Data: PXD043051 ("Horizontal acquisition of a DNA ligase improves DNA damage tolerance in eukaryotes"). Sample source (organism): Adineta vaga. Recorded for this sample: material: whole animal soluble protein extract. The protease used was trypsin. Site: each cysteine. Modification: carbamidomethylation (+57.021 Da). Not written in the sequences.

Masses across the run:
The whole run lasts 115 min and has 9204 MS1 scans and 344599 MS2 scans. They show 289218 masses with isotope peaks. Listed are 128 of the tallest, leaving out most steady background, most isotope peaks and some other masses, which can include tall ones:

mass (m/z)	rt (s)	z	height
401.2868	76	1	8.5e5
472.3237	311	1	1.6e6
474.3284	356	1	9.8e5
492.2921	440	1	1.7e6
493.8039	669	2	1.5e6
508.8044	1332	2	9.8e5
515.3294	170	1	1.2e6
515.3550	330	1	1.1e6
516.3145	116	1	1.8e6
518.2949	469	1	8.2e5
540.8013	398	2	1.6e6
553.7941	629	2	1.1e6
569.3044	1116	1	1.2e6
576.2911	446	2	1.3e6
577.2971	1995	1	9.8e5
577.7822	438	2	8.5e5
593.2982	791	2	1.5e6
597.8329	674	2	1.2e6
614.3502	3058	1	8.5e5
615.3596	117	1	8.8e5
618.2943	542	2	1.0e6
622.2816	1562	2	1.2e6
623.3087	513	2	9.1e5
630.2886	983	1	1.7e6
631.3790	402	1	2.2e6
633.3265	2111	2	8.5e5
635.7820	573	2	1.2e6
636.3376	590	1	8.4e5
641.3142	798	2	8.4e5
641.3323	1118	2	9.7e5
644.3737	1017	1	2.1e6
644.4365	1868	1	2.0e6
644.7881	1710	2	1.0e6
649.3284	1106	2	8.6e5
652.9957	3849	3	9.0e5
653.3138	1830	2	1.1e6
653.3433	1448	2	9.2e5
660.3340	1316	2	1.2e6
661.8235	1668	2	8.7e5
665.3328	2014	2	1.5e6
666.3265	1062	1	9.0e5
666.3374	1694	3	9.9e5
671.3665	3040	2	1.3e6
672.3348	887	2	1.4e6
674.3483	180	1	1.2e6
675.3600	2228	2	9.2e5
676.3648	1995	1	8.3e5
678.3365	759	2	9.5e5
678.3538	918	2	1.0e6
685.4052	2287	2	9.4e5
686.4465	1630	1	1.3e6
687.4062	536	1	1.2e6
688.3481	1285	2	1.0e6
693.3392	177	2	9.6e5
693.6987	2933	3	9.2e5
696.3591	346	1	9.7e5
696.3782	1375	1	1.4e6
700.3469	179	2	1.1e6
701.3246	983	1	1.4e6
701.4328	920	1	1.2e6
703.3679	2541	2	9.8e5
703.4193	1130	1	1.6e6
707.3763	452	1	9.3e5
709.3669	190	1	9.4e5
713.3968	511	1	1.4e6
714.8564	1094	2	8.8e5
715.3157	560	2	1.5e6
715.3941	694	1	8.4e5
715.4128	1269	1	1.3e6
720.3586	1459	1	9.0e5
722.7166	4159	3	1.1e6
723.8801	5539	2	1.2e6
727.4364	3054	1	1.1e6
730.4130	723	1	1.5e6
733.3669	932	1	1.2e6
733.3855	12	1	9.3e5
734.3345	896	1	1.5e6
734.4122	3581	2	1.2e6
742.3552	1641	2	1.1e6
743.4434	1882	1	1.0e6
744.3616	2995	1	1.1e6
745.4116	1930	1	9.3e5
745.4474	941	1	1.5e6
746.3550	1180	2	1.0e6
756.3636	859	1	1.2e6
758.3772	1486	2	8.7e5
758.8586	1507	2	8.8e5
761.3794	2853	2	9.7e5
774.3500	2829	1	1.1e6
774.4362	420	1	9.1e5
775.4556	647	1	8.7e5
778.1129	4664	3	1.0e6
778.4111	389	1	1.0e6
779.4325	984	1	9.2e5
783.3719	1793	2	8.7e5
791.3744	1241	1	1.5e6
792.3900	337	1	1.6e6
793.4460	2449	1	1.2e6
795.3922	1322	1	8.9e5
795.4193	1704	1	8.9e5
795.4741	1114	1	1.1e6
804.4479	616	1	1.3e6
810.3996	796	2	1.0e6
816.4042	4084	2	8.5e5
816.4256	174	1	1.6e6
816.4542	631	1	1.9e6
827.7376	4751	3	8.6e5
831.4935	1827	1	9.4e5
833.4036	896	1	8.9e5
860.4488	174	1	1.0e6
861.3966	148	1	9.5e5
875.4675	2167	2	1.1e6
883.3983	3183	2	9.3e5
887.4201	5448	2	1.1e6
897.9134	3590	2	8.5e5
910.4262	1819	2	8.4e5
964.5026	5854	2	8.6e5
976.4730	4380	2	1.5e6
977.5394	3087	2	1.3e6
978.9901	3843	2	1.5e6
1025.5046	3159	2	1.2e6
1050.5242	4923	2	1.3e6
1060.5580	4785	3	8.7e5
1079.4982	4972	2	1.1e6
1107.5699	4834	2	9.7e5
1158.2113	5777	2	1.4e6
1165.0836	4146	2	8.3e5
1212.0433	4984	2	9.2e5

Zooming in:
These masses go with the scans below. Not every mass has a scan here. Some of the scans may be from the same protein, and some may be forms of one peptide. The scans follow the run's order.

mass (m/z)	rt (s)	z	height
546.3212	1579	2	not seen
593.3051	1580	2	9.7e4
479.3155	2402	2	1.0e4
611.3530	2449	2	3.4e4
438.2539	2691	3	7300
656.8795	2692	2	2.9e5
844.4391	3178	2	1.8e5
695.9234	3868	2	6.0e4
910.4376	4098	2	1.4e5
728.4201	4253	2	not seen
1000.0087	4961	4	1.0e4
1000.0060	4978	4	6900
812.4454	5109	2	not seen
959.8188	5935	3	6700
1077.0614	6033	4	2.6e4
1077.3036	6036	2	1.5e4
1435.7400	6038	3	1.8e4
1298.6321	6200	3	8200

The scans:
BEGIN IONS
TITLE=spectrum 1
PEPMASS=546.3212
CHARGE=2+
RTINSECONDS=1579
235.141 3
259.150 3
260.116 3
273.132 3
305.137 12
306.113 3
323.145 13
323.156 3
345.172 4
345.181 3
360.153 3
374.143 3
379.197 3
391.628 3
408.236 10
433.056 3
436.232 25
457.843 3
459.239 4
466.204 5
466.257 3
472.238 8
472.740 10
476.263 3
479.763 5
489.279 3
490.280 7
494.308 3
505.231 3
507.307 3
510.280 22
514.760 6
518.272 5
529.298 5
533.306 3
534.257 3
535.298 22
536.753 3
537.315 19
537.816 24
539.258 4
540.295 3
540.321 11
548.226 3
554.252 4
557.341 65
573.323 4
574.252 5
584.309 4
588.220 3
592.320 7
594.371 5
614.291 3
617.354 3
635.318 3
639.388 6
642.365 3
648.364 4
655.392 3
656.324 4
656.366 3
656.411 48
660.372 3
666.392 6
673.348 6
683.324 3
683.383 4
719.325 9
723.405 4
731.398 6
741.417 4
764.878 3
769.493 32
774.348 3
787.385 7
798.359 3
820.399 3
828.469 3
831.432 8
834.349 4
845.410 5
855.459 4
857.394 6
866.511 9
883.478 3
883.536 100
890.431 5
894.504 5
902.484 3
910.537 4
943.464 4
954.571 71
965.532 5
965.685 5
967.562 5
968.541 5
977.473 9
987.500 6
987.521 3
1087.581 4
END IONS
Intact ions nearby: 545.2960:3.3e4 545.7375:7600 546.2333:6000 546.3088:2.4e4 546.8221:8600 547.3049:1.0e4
Peak labels: 557.341 y5, 656.411 y6, 769.493 y7, 883.536 y8, 954.571 y9, 323.145 b3, 436.232 b4, 535.298 b5, 639.388 y6-NH3, 866.511 y8-NH3, 305.137 b3-H2O, 518.272 b5-NH3, 259.150 b5-H2O²⁺, 828.469 b8-H2O, 408.236 a4, 507.307 a5, 537.315 prec-H2O²⁺, 537.816 prec-H2O²⁺ isotope
Likeliest peptide: HANIVPTLAR
Reliability: confident

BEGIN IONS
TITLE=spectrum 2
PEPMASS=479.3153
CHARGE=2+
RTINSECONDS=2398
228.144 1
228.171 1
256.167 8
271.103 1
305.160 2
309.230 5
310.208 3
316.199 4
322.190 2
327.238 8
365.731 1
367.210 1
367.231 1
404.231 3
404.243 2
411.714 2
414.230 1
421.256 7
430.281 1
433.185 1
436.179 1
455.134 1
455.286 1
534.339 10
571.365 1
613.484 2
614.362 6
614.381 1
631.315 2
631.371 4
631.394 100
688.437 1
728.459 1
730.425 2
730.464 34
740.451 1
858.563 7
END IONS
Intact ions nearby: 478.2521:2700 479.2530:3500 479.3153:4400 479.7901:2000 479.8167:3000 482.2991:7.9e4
Peak labels: 322.190 y2, 421.256 y3, 534.339 y4, 631.394 y5, 316.199 y5²⁺, 730.464 y6, 365.731 y6²⁺, 858.563 y7, 228.171 b2, 327.238 b3, 305.160 y2-NH3, 404.231 y3-NH3, 614.362 y5-NH3, 309.230 b3-H2O, 310.208 b3-NH3
Likeliest peptide: VKVPIVFR
Reliability: confident

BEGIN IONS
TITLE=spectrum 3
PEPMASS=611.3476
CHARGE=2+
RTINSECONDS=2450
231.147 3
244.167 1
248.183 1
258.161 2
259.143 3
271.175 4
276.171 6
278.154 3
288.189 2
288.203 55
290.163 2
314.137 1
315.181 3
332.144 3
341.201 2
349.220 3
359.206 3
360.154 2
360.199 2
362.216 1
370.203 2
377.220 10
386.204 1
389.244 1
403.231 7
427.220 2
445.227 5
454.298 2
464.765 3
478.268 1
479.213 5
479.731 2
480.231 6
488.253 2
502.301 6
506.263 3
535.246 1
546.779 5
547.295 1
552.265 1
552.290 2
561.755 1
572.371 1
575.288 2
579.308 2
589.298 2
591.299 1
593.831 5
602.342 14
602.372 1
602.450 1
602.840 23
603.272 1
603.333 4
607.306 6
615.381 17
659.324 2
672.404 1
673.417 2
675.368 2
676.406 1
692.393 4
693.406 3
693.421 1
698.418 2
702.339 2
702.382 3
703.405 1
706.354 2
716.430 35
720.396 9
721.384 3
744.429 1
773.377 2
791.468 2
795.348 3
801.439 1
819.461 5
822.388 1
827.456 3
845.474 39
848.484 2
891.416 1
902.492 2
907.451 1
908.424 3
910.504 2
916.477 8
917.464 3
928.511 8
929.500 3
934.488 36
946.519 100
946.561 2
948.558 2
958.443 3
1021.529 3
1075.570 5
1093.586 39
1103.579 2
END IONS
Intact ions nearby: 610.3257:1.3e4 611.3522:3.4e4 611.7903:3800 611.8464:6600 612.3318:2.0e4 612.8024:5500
Peak labels: 288.203 y2, 403.231 y3, 502.301 y4, 615.381 y5, 716.430 y6, 845.474 y7, 946.519 y8, 1093.586 y9, 547.295 y9²⁺, 276.171 b2, 377.220 b3, 506.263 b4, 607.306 b5, 720.396 b6, 819.461 b7, 934.488 b8, 271.175 y2-NH3, 386.204 y3-NH3, 698.418 y6-H2O, 827.456 y7-H2O, 928.511 y8-H2O, 929.500 y8-NH3, 464.765 y8-H2O²⁺, 1075.570 y9-H2O, 258.161 b2-H2O, 259.143 b2-NH3, 359.206 b3-H2O, 488.253 b4-H2O, 589.298 b5-H2O, 702.382 b6-H2O, 801.439 b7-H2O, 916.477 b8-H2O, 917.464 b8-NH3, 349.220 a3, 478.268 a4, 692.393 a6, 791.468 a7, 602.342 prec-H2O²⁺, 602.840 prec-NH3²⁺, 314.137 internal-TET-H2O, 332.144 internal-TET, 445.227 internal-TETL, 479.213 internal-FTET
Likeliest peptide: KFTETLVDIR
Reliability: confident

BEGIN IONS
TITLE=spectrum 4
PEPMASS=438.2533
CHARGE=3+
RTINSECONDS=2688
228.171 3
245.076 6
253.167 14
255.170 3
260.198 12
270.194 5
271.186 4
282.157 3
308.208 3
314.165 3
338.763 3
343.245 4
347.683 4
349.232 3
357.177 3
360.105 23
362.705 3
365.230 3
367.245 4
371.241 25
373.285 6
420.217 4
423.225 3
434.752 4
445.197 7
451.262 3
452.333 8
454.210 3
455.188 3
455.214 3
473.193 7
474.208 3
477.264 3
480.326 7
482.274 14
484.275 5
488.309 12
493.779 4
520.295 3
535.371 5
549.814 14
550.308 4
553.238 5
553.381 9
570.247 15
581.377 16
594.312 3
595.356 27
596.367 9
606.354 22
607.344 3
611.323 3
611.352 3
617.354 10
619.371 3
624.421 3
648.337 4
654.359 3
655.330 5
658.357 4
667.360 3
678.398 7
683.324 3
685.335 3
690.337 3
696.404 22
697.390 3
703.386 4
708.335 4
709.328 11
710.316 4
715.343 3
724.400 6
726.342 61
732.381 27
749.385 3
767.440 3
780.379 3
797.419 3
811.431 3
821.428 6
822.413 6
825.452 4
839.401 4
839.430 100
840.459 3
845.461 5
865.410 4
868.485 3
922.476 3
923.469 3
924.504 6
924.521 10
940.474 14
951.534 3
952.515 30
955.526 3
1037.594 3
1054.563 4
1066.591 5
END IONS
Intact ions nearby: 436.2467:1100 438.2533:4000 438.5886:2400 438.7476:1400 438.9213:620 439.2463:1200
Peak labels: 260.198 y2, 373.285 y3, 488.309 y4, 617.354 y5, 732.381 y6, 845.461 y7, 549.814 y9²⁺, 606.354 y10²⁺, 371.241 b3, 581.377 b5, 696.404 b6, 825.452 b7, 940.474 b8, 715.343 y6-NH3, 924.504 y8-H2O, 451.262 b4-NH3, 678.398 b6-H2O, 922.476 b8-H2O, 343.245 a3, 553.381 a5, 360.105 internal-DED, 367.245 internal-LRP, 455.214 internal-PLDE, 473.193 internal-LDED, 482.274 internal-RPLD, 683.324 internal-PLDEDI
Likeliest peptide: TLRPLDEDIIK
Reliability: confident

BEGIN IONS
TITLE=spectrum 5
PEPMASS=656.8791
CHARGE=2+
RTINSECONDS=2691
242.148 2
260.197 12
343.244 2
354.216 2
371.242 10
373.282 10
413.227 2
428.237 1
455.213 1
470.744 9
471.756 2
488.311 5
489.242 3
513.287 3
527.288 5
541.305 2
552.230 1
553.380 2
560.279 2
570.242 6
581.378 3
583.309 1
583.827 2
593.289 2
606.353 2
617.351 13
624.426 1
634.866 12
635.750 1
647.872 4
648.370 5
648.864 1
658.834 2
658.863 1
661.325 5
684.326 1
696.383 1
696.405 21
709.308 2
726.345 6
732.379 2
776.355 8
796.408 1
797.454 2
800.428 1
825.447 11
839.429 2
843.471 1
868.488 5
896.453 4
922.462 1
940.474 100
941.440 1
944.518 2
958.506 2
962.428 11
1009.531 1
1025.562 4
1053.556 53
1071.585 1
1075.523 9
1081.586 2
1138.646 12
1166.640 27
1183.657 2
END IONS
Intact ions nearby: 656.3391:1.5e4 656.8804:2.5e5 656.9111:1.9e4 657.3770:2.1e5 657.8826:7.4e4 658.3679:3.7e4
Same neutral mass as scan 4, in a different charge state and at about the same time. Recurring here: that scan's b7, b8, y2, y3, y4, y5, y6 and y10²⁺.
Peak labels: 260.197 y2, 373.282 y3, 488.311 y4, 617.351 y5, 732.379 y6, 471.756 y8²⁺, 606.353 y10²⁺, 371.242 b3, 581.378 b5, 696.405 b6, 825.447 b7, 413.227 b7²⁺, 940.474 b8, 470.744 b8²⁺, 1053.556 b9, 527.288 b9²⁺, 1166.640 b10, 583.827 b10²⁺, 1081.586 y9-NH3, 541.305 y9-NH3²⁺, 354.216 b3-NH3, 922.462 b8-H2O, 343.244 a3, 553.380 a5, 797.454 a7, 1025.562 a9, 1138.646 a10, 647.872 prec-H2O²⁺, 648.370 prec-NH3²⁺, 455.213 internal-PLDE, 570.242 internal-PLDED
Likeliest peptide: TLRPLDEDIIK
Reliability: confident

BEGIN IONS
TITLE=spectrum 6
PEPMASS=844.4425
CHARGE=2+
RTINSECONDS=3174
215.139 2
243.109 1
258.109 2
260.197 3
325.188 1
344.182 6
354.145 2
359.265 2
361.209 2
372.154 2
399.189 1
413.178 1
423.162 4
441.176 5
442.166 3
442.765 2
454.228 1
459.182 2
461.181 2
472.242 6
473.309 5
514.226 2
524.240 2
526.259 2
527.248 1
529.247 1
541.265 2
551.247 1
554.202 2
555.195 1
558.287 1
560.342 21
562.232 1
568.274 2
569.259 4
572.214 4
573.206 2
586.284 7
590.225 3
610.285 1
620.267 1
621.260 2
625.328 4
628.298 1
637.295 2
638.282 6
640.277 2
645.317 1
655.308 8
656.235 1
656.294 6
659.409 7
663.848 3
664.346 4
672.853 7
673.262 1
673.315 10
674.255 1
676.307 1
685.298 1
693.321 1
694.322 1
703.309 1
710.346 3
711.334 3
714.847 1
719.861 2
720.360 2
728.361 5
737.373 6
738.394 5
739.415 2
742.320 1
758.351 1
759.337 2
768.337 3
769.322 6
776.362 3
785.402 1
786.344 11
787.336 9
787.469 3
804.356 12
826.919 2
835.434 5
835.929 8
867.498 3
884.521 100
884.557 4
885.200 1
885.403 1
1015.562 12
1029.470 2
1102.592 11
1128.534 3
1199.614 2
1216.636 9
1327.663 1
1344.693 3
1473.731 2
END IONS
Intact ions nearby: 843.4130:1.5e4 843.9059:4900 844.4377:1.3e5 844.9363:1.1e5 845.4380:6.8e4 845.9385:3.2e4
Peak labels: 260.197 y2, 359.265 y3, 473.309 y4, 560.342 y5, 659.409 y6, 787.469 y7, 884.521 y8, 442.765 y8²⁺, 1015.562 y9, 1102.592 y10, 1216.636 y11, 1344.693 y12, 672.853 y12²⁺, 1473.731 y13, 737.373 y13²⁺, 215.139 b2, 344.182 b3, 472.242 b4, 586.284 b5, 673.315 b6, 804.356 b7, 1029.470 b9, 1128.534 b10, 867.498 y8-NH3, 1199.614 y11-NH3, 1327.663 y12-NH3, 663.848 y12-H2O²⁺, 728.361 y13-H2O²⁺, 785.402 y14-NH3²⁺, 454.228 b4-H2O, 568.274 b5-H2O, 569.259 b5-NH3, 655.308 b6-H2O, 656.294 b6-NH3, 786.344 b7-H2O, 787.336 b7-NH3, 558.287 a5, 645.317 a6, 776.362 a7, 835.434 prec-H2O²⁺, 835.929 prec-NH3²⁺, 243.109 internal-QN, 258.109 internal-EQ, 325.188 internal-PQV, 372.154 internal-EQN, 459.182 internal-EQNS, 461.181 internal-QNSM, 526.259 internal-PQVSN, 625.328 internal-PQVSNV, 664.346 y12-H2O²⁺ isotope
Likeliest peptide: TLEQNSMPQVSNVLK
Reliability: confident

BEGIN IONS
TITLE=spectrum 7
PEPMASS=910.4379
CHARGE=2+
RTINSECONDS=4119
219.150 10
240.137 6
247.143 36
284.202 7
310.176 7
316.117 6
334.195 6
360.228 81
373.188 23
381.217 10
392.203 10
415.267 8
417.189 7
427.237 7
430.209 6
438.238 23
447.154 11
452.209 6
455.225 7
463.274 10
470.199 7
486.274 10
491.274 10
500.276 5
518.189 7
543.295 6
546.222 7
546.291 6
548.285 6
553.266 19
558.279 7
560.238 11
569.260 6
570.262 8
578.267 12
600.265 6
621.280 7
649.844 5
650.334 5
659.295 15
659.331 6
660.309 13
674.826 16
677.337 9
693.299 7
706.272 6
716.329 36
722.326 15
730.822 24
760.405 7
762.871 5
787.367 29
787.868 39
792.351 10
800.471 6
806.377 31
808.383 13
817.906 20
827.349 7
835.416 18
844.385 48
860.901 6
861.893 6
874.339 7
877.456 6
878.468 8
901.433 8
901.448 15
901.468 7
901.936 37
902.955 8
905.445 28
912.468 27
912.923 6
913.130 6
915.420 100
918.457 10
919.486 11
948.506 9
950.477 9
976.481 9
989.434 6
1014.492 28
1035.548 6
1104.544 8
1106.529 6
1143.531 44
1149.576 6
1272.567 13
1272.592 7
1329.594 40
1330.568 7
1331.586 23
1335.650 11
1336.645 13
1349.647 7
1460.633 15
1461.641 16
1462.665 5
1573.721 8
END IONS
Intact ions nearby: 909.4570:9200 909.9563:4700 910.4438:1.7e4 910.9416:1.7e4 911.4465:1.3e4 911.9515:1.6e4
Peak labels: 310.176 y2, 381.217 y3, 438.238 y4, 553.266 y5, 716.329 y6, 844.385 y7, 915.420 y8, 1014.492 y9, 1143.531 y10, 1272.567 y11, 1329.594 y12, 1460.633 y13, 730.822 y13²⁺, 1573.721 y14, 787.367 y14²⁺, 860.901 y15²⁺, 247.143 b2, 360.228 b3, 491.274 b4, 548.285 b5, 677.337 b6, 806.377 b7, 905.445 b8, 976.481 b9, 1104.544 b10, 827.349 y7-NH3, 659.331 b6-H2O, 219.150 a2, 463.274 a4, 877.456 a8, 901.433 prec-H2O²⁺, 901.936 prec-NH3²⁺, 316.117 internal-GEE, 392.203 internal-FLM, 447.154 internal-MGEE, 787.868 y14²⁺ isotope, 1461.641 y13 isotope
Likeliest peptide: VFLMGEEVAQYDGAYK
Reliability: confident

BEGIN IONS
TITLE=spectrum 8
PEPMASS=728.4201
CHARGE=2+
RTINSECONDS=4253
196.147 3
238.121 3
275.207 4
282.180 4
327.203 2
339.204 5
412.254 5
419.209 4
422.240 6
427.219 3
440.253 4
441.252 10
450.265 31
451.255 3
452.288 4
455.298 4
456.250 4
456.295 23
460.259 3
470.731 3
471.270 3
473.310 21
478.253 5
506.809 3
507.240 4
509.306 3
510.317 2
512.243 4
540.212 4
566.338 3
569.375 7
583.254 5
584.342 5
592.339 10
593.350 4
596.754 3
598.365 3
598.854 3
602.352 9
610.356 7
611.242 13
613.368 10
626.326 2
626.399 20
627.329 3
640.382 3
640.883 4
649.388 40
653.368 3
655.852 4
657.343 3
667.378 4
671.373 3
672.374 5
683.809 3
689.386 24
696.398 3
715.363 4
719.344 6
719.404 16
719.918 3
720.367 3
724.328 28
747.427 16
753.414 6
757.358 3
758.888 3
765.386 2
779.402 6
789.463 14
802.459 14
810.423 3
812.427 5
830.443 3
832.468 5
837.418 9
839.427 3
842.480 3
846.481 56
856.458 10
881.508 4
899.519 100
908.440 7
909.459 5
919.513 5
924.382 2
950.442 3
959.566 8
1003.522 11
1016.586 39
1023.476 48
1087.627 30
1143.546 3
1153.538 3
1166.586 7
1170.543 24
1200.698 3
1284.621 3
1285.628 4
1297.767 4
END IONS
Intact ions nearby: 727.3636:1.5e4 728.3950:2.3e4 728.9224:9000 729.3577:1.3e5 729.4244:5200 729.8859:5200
Peak labels: 456.295 y4, 569.375 y5, 626.399 y6, 789.463 y7, 846.481 y8, 959.566 y9, 1016.586 y10, 1087.627 y11, 1200.698 y12, 1297.767 y13, 649.388 y13²⁺, 440.253 b5, 610.356 b7, 667.378 b8, 830.443 b9, 640.883 y13-NH3²⁺, 238.121 b3-H2O, 422.240 b5-H2O, 592.339 b7-H2O, 812.427 b9-H2O, 412.254 a5, 719.404 prec-H2O²⁺, 719.918 prec-NH3²⁺, 282.180 internal-PIA, 339.204 internal-PIAG, 452.288 internal-PIAGL, 509.306 internal-PIAGLG
Likeliest peptide: GTPIAGLGYGLPIAR
Reliability: confident
Likely also present: DATEHAVLADFIPISEPTKK, 3+, precursor 728.05. Ions: 275.207 y2, 473.310 y4, 602.352 y5, 689.386 y6, 724.328 b7, 899.519 y8, 1023.476 b10, 1170.543 b11

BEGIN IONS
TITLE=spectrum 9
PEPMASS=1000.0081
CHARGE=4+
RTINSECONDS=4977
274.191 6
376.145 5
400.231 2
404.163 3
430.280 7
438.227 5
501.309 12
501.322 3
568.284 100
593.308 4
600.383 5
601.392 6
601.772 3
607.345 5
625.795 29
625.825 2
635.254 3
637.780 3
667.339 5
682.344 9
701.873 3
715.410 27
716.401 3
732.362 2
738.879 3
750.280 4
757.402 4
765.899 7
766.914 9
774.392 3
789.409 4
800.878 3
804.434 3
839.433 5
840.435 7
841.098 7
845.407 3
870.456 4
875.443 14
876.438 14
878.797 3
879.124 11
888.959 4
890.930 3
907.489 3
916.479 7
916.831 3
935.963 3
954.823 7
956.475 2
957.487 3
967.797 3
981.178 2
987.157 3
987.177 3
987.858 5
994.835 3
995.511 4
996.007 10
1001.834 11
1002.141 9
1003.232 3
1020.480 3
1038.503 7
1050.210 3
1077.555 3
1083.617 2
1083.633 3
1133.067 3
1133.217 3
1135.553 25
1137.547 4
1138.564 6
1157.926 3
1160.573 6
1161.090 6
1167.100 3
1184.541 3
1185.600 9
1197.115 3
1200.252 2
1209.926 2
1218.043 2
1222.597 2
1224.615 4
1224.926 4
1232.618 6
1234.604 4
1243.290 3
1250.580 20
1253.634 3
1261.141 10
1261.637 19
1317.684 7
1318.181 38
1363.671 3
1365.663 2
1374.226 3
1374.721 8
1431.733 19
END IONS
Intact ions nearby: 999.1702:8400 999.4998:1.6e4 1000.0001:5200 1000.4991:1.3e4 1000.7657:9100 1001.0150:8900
Peak labels: 274.191 y2, 430.280 y4, 501.309 y5, 600.383 y6, 715.410 y7, 875.443 y8, 438.227 y8²⁺, 1038.503 y9, 1135.553 y10, 568.284 y10²⁺, 1250.580 y11, 625.795 y11²⁺, 1363.671 y12, 682.344 y12²⁺, 738.879 y13²⁺, 1160.573 y21²⁺, 1261.637 y33³⁺, 1083.617 b9, 765.899 b13²⁺, 839.433 b14²⁺, 1133.067 b19²⁺, 1197.115 b20²⁺, 1232.618 b21²⁺, 1261.141 b22²⁺, 841.098 b22³⁺, 1317.684 b23²⁺, 878.797 b23³⁺, 1374.226 b24²⁺, 916.479 b24³⁺, 1431.733 b25²⁺, 954.823 b25³⁺, 987.177 b26³⁺, 1133.217 b29³⁺, 1020.480 y9-H2O, 840.435 b7-NH3, 607.345 b10-NH3²⁺, 757.402 b13-NH3²⁺, 995.511 prec-H2O⁴⁺, 635.254 internal-PYCDV, 1374.721 b24²⁺ isotope
Likeliest peptide: TLIYQHTLLFGNEFPQHPQQAGIIDPYCDVAGVVR
Reliability: confident

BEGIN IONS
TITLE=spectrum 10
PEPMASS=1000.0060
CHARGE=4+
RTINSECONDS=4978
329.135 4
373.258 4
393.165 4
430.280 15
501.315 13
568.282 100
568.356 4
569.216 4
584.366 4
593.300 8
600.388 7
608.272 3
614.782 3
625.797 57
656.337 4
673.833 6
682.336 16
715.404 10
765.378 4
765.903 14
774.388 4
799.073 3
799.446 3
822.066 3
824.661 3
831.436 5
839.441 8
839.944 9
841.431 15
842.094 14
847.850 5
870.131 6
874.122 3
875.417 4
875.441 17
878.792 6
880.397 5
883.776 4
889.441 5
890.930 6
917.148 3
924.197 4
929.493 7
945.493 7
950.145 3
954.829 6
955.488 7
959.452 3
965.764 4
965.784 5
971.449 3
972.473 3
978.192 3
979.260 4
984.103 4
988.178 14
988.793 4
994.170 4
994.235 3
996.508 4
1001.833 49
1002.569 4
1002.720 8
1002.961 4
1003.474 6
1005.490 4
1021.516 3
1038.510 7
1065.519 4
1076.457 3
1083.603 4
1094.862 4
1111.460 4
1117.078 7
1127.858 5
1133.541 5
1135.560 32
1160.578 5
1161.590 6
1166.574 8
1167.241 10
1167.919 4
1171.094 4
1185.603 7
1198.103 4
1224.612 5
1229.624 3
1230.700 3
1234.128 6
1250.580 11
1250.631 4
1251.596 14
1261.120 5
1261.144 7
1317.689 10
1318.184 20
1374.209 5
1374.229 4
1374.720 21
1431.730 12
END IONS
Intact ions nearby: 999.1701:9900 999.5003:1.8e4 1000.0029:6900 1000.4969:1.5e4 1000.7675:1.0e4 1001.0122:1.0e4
Same precursor as scan 9 and at about the same time. Recurring here: that scan's y8, y9, y10, y10²⁺, y11, y11²⁺, y12²⁺ and y21²⁺.
Peak labels: 373.258 y3, 430.280 y4, 501.315 y5, 600.388 y6, 715.404 y7, 875.441 y8, 1038.510 y9, 1135.560 y10, 568.282 y10²⁺, 1250.580 y11, 625.797 y11²⁺, 682.336 y12²⁺, 1160.578 y21²⁺, 1234.128 y22²⁺, 1083.603 b9, 1230.700 b10, 765.903 b13²⁺, 839.441 b14²⁺, 1261.144 b22²⁺, 1317.689 b23²⁺, 878.792 b23³⁺, 1374.209 b24²⁺, 1431.730 b25²⁺, 954.829 b25³⁺, 1094.862 b28³⁺, 673.833 y12-NH3²⁺, 839.944 b14²⁺ isotope, 1318.184 b23²⁺ isotope
Likeliest peptide: TLIYQHTLLFGNEFPQHPQQAGIIDPYCDVAGVVR
Reliability: probable

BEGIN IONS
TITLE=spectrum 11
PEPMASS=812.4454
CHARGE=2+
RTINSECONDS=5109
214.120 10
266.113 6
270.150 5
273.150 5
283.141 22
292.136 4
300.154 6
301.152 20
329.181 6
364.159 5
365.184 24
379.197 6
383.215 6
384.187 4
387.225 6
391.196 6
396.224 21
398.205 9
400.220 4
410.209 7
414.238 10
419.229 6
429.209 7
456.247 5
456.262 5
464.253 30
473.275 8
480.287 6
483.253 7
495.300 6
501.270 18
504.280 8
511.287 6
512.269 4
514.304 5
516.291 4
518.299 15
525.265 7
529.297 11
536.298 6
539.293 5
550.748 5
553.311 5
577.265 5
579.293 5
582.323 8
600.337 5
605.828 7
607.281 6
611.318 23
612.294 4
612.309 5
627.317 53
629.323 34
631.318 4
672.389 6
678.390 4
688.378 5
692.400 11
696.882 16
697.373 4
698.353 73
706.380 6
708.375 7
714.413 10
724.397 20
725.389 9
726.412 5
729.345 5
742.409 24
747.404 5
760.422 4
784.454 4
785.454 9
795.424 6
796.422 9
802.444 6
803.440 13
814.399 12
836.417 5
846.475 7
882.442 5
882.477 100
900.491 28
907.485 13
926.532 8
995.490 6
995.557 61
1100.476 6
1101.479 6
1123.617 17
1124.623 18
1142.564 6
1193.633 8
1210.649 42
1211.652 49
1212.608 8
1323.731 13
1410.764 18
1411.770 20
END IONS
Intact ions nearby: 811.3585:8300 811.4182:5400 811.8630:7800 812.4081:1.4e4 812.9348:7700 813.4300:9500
Peak labels: 611.318 y5, 698.353 y6, 882.477 y8, 995.557 y9, 1123.617 y10, 1210.649 y11, 605.828 y11²⁺, 1323.731 y12, 1410.764 y13, 214.120 b2, 301.152 b3, 414.238 b4, 501.270 b5, 629.323 b6, 742.409 b7, 926.532 b9, 553.311 y10-H2O²⁺, 1193.633 y11-NH3, 696.882 y13-H2O²⁺, 697.373 y13-NH3²⁺, 283.141 b3-H2O, 396.224 b4-H2O, 483.253 b5-H2O, 612.294 b6-NH3, 724.397 b7-H2O, 725.389 b7-NH3, 796.422 b8-NH3, 473.275 a5, 714.413 a7, 803.440 prec-H2O²⁺, 329.181 internal-LSQ, 387.225 internal-VSLS, 400.220 internal-SQIA, 1124.623 y10 isotope, 1211.652 y11 isotope, 1411.770 y13 isotope
Likeliest peptide: NVSLSQIALSYVMAK
Reliability: confident

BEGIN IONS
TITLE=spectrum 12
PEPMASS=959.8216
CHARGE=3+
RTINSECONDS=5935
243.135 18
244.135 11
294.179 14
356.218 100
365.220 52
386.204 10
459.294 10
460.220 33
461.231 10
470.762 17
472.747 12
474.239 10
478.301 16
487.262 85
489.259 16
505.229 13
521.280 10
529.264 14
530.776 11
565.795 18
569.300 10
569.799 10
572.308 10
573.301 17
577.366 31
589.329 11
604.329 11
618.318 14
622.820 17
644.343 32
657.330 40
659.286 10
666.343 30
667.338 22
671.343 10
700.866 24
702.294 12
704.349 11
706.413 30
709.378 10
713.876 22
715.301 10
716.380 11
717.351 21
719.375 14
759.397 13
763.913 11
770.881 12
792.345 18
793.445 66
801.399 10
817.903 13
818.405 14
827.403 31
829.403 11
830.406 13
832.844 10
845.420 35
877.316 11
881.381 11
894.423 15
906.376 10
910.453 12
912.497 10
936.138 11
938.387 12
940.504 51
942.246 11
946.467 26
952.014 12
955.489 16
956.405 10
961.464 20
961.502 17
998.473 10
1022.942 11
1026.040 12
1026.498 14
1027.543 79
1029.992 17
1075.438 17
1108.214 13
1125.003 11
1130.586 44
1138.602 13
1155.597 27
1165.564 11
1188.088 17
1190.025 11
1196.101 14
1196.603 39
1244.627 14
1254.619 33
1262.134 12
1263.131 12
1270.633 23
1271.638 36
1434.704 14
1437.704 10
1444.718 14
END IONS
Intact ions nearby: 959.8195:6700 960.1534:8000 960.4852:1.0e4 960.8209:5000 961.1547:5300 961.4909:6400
Peak labels: 294.179 y2, 365.220 y3, 478.301 y4, 577.366 y5, 706.413 y6, 793.445 y7, 940.504 y8, 470.762 y8²⁺, 1027.543 y9, 1155.597 y10, 1270.633 y11, 717.351 y12²⁺, 1130.586 y20²⁺, 1244.627 y22²⁺, 818.405 b7, 666.343 b12²⁺, 569.300 y10-H2O²⁺, 569.799 y10-NH3²⁺, 386.204 internal-LANS, 1271.638 y11 isotope
Likeliest peptide: FLEMPSLKLANSLYDQSFSEVLAFK
Reliability: probable

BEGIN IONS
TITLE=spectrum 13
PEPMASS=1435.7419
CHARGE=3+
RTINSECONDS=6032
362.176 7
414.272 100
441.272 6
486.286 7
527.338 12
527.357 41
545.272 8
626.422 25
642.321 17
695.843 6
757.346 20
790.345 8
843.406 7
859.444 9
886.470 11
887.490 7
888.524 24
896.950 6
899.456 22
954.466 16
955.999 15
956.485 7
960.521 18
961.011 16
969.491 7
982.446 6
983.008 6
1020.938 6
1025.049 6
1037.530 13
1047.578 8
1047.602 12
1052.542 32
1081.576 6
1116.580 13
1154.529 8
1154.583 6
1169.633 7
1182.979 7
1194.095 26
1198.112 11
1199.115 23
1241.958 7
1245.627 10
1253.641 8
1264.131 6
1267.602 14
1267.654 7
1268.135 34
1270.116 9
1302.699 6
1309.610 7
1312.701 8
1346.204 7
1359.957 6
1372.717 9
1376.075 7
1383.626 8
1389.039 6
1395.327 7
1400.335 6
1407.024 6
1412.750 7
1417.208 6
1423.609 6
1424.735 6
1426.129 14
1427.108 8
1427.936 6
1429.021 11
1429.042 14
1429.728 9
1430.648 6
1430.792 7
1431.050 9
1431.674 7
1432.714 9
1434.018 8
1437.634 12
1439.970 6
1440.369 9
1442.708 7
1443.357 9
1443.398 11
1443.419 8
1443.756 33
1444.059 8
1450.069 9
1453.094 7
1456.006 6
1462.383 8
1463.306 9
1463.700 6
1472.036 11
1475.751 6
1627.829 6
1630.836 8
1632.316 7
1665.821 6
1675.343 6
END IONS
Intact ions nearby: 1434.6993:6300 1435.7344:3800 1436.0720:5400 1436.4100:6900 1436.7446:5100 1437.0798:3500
Peak labels: 414.272 y4, 527.357 y5, 626.422 y6, 888.524 y8, 886.470 y17²⁺, 1116.580 y21²⁺, 1198.112 y22²⁺, 1432.714 y26²⁺, 642.321 b6, 757.346 b7, 1052.542 b10, 1312.701 b12, 899.456 b16²⁺, 955.999 b17²⁺, 1037.530 b18²⁺, 1194.095 b21²⁺, 1267.654 b22²⁺, 1245.627 y23-H2O²⁺, 1302.699 y24-NH3²⁺, 1429.728 prec-H2O³⁺
Likeliest peptide: AAIRDDDPVVFLENELIYGQQFAISDEALSPDFVLPIGK
Reliability: probable

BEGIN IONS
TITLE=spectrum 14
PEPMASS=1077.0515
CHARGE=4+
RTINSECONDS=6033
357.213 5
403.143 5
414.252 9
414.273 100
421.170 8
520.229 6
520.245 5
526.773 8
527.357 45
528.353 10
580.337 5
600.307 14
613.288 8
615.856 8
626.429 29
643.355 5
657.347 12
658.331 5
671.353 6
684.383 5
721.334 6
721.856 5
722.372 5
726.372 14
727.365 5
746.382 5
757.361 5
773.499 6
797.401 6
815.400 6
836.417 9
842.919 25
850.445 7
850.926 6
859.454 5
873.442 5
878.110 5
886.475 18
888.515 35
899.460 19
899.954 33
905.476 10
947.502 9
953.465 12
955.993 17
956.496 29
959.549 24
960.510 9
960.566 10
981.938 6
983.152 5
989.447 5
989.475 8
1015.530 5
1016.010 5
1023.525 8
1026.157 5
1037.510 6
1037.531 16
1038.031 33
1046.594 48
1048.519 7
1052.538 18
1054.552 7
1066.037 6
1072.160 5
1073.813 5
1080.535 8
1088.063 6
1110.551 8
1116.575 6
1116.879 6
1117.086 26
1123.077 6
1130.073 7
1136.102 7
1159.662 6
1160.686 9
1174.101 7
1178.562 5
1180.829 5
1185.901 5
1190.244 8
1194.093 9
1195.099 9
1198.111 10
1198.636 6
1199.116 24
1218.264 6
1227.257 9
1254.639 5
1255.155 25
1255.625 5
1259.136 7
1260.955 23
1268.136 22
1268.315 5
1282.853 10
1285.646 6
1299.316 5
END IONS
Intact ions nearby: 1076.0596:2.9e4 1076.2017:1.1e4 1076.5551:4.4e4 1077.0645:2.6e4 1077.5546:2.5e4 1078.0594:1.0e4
The same neutral mass as scan 13, at another charge and at about the same time. Shared peaks include scan 13's b21²⁺, y4, y5, y6, y8, y17²⁺, y21²⁺ and y22²⁺.
Peak labels: 414.273 y4, 527.357 y5, 626.429 y6, 773.499 y7, 888.515 y8, 886.475 y17²⁺, 1088.063 y20²⁺, 1116.575 y21²⁺, 1198.111 y22²⁺, 1254.639 y23²⁺, 757.361 b7, 953.465 b9, 1052.538 b10, 526.773 b10²⁺, 600.307 b11²⁺, 842.919 b15²⁺, 899.460 b16²⁺, 955.993 b17²⁺, 1037.531 b18²⁺, 1066.037 b19²⁺, 1130.073 b20²⁺, 1194.093 b21²⁺, 684.383 y13-H2O²⁺, 1015.530 y19-NH3²⁺, 947.502 b17-NH3²⁺, 1259.136 b22-NH3²⁺, 899.954 b16²⁺ isotope, 956.496 b17²⁺ isotope, 1038.031 b18²⁺ isotope
Likeliest peptide: AAIRDDDPVVFLENELIYGQQFAISDEALSPDFVLPIGK
Reliability: probable

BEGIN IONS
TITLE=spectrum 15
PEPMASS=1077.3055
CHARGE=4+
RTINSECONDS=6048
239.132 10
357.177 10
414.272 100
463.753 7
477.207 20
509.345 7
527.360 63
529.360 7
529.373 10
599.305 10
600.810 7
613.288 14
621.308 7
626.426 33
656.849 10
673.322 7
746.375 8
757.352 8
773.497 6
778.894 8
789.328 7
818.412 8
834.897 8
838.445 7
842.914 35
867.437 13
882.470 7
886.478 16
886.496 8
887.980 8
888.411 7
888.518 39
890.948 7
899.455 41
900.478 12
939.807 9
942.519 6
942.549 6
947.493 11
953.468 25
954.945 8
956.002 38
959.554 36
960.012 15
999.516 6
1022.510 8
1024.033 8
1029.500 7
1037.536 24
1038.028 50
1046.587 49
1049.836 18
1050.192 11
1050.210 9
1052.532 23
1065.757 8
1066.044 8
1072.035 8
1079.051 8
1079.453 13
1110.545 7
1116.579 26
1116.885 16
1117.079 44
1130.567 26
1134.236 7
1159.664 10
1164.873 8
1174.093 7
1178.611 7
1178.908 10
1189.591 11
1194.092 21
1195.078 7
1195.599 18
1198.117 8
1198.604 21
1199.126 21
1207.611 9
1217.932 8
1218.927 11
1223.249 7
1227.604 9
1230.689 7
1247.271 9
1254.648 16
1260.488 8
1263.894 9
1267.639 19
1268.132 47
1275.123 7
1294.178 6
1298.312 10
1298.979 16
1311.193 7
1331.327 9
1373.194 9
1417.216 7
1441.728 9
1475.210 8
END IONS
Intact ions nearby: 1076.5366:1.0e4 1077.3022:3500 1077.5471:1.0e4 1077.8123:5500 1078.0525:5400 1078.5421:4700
Peak labels: 414.272 y4, 527.360 y5, 626.426 y6, 773.497 y7, 888.518 y8, 886.478 y17²⁺, 960.012 y18²⁺, 1024.033 y19²⁺, 1116.579 y21²⁺, 1198.117 y22²⁺, 1254.648 y23²⁺, 1311.193 y24²⁺, 757.352 b7, 953.468 b9, 1052.532 b10, 656.849 b12²⁺, 1441.728 b13, 842.914 b15²⁺, 899.455 b16²⁺, 956.002 b17²⁺, 1037.536 b18²⁺, 1066.044 b19²⁺, 1194.092 b21²⁺, 1267.639 b22²⁺, 1079.051 y20-H2O²⁺, 1189.591 y22-NH3²⁺, 890.948 b16-NH3²⁺, 947.493 b17-NH3²⁺, 357.177 internal-LEN, 477.207 internal-YGQQ, 1117.079 y21²⁺ isotope, 1268.132 b22²⁺ isotope
Likeliest peptide: AAIRDDDPVVFLENELIYGQQFAISDEALSPDFVLPIGK as its M+1 isotope
Reliability: probable

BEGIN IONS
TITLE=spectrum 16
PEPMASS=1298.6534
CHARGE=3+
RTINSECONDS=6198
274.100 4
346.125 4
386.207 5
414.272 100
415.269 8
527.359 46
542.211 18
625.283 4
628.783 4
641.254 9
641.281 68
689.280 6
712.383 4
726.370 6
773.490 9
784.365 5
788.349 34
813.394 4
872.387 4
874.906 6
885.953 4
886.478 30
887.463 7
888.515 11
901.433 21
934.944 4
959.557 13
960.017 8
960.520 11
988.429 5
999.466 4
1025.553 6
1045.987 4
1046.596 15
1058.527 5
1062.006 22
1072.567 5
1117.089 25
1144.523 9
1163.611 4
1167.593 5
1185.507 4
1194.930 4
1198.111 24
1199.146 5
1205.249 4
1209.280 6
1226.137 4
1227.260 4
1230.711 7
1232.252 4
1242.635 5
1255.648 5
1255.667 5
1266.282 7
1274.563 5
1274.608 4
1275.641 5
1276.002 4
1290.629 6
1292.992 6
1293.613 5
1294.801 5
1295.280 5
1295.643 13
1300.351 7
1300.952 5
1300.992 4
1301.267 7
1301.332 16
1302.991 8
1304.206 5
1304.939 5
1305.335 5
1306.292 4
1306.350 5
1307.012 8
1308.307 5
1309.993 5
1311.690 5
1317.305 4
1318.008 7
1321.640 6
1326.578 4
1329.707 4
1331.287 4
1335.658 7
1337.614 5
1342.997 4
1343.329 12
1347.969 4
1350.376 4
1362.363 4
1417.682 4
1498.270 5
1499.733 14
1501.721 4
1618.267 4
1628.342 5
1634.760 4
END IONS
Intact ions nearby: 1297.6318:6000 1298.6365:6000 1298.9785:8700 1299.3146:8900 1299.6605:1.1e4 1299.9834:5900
Peak labels: 414.272 y4, 527.359 y5, 773.490 y7, 888.515 y8, 959.557 y9, 1046.596 y10, 1230.711 y12, 886.478 y17²⁺, 960.017 y18²⁺, 1198.111 y22²⁺, 542.211 b5, 641.281 b6, 788.349 b7, 901.433 b8, 1144.523 b10, 1499.733 b13, 1292.992 prec-NH3³⁺, 960.520 y18²⁺ isotope
Likeliest peptide: DDDPVVFLENELIYGQQFPISDEALSADFVLPIGK
Reliability: probable

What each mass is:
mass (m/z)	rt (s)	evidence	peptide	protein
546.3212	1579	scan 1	HANIVPTLAR	Protein-serine/threonine kinase (A0A814LA45)
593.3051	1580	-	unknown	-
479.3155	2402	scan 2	VKVPIVFR	Pyruvate dehydrogenase E1 component subunit beta (A0A815HZX5)
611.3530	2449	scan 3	KFTETLVDIR	Protein-serine/threonine kinase (A0A814LA45)
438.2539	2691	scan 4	TLRPLDEDIIK	a variant or close relative of Pyruvate dehydrogenase E1 component subunit beta (A0A815HZX5)
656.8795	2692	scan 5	TLRPLDEDIIK	a variant or close relative of Pyruvate dehydrogenase E1 component subunit beta (A0A815HZX5)
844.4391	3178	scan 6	TLEQNSMPQVSNVLK	a variant or close relative of Pyruvate dehydrogenase E1 component subunit beta (A0A815HZX5)
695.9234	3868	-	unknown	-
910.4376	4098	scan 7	VFLMGEEVAQYDGAYK	Pyruvate dehydrogenase E1 component subunit beta (A0A815HZX5)
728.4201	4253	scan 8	GTPIAGLGYGLPIAR	Protein-serine/threonine kinase (A0A814LA45)
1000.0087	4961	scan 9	TLIYQHTLLFGNEFPQHPQQAGIIDPYCDVAGVVR	Protein-serine/threonine kinase (A0A814LA45)
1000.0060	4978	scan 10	TLIYQHTLLFGNEFPQHPQQAGIIDPYCDVAGVVR	Protein-serine/threonine kinase (A0A814LA45)
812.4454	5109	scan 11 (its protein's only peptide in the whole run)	NVSLSQIALSYVMAK	NADP-dependent oxidoreductase domain-containing protein (A0A815MVT2) (rests on one peptide)
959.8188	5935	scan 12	FLEMPSLKLANSLYDQSFSEVLAFK	a variant or close relative of Protein-serine/threonine kinase (A0A814LA45)
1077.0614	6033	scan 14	AAIRDDDPVVFLENELIYGQQFAISDEALSPDFVLPIGK	a variant or close relative of Pyruvate dehydrogenase E1 component subunit beta (A0A815HZX5)
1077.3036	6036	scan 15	AAIRDDDPVVFLENELIYGQQFAISDEALSPDFVLPIGK as its M+1 isotope	a variant or close relative of Pyruvate dehydrogenase E1 component subunit beta (A0A815HZX5)
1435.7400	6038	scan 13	AAIRDDDPVVFLENELIYGQQFAISDEALSPDFVLPIGK	a variant or close relative of Pyruvate dehydrogenase E1 component subunit beta (A0A815HZX5)
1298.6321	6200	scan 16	DDDPVVFLENELIYGQQFPISDEALSADFVLPIGK	a variant or close relative of Pyruvate dehydrogenase E1 component subunit beta (A0A815HZX5)

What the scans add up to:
- Scans 1, 3, 8, 9, 10 and 12: 5 peptides of Protein-serine/threonine kinase (EDS130_LOCUS18035, A0A814LA45, Adineta ricciae) or of its close relatives.
- Scans 2, 4, 5, 6, 7, 13, 14, 15 and 16: 6 peptides of Pyruvate dehydrogenase E1 component subunit beta (BJG266_LOCUS35482, A0A815HZX5, Adineta steineri) or of its close relatives.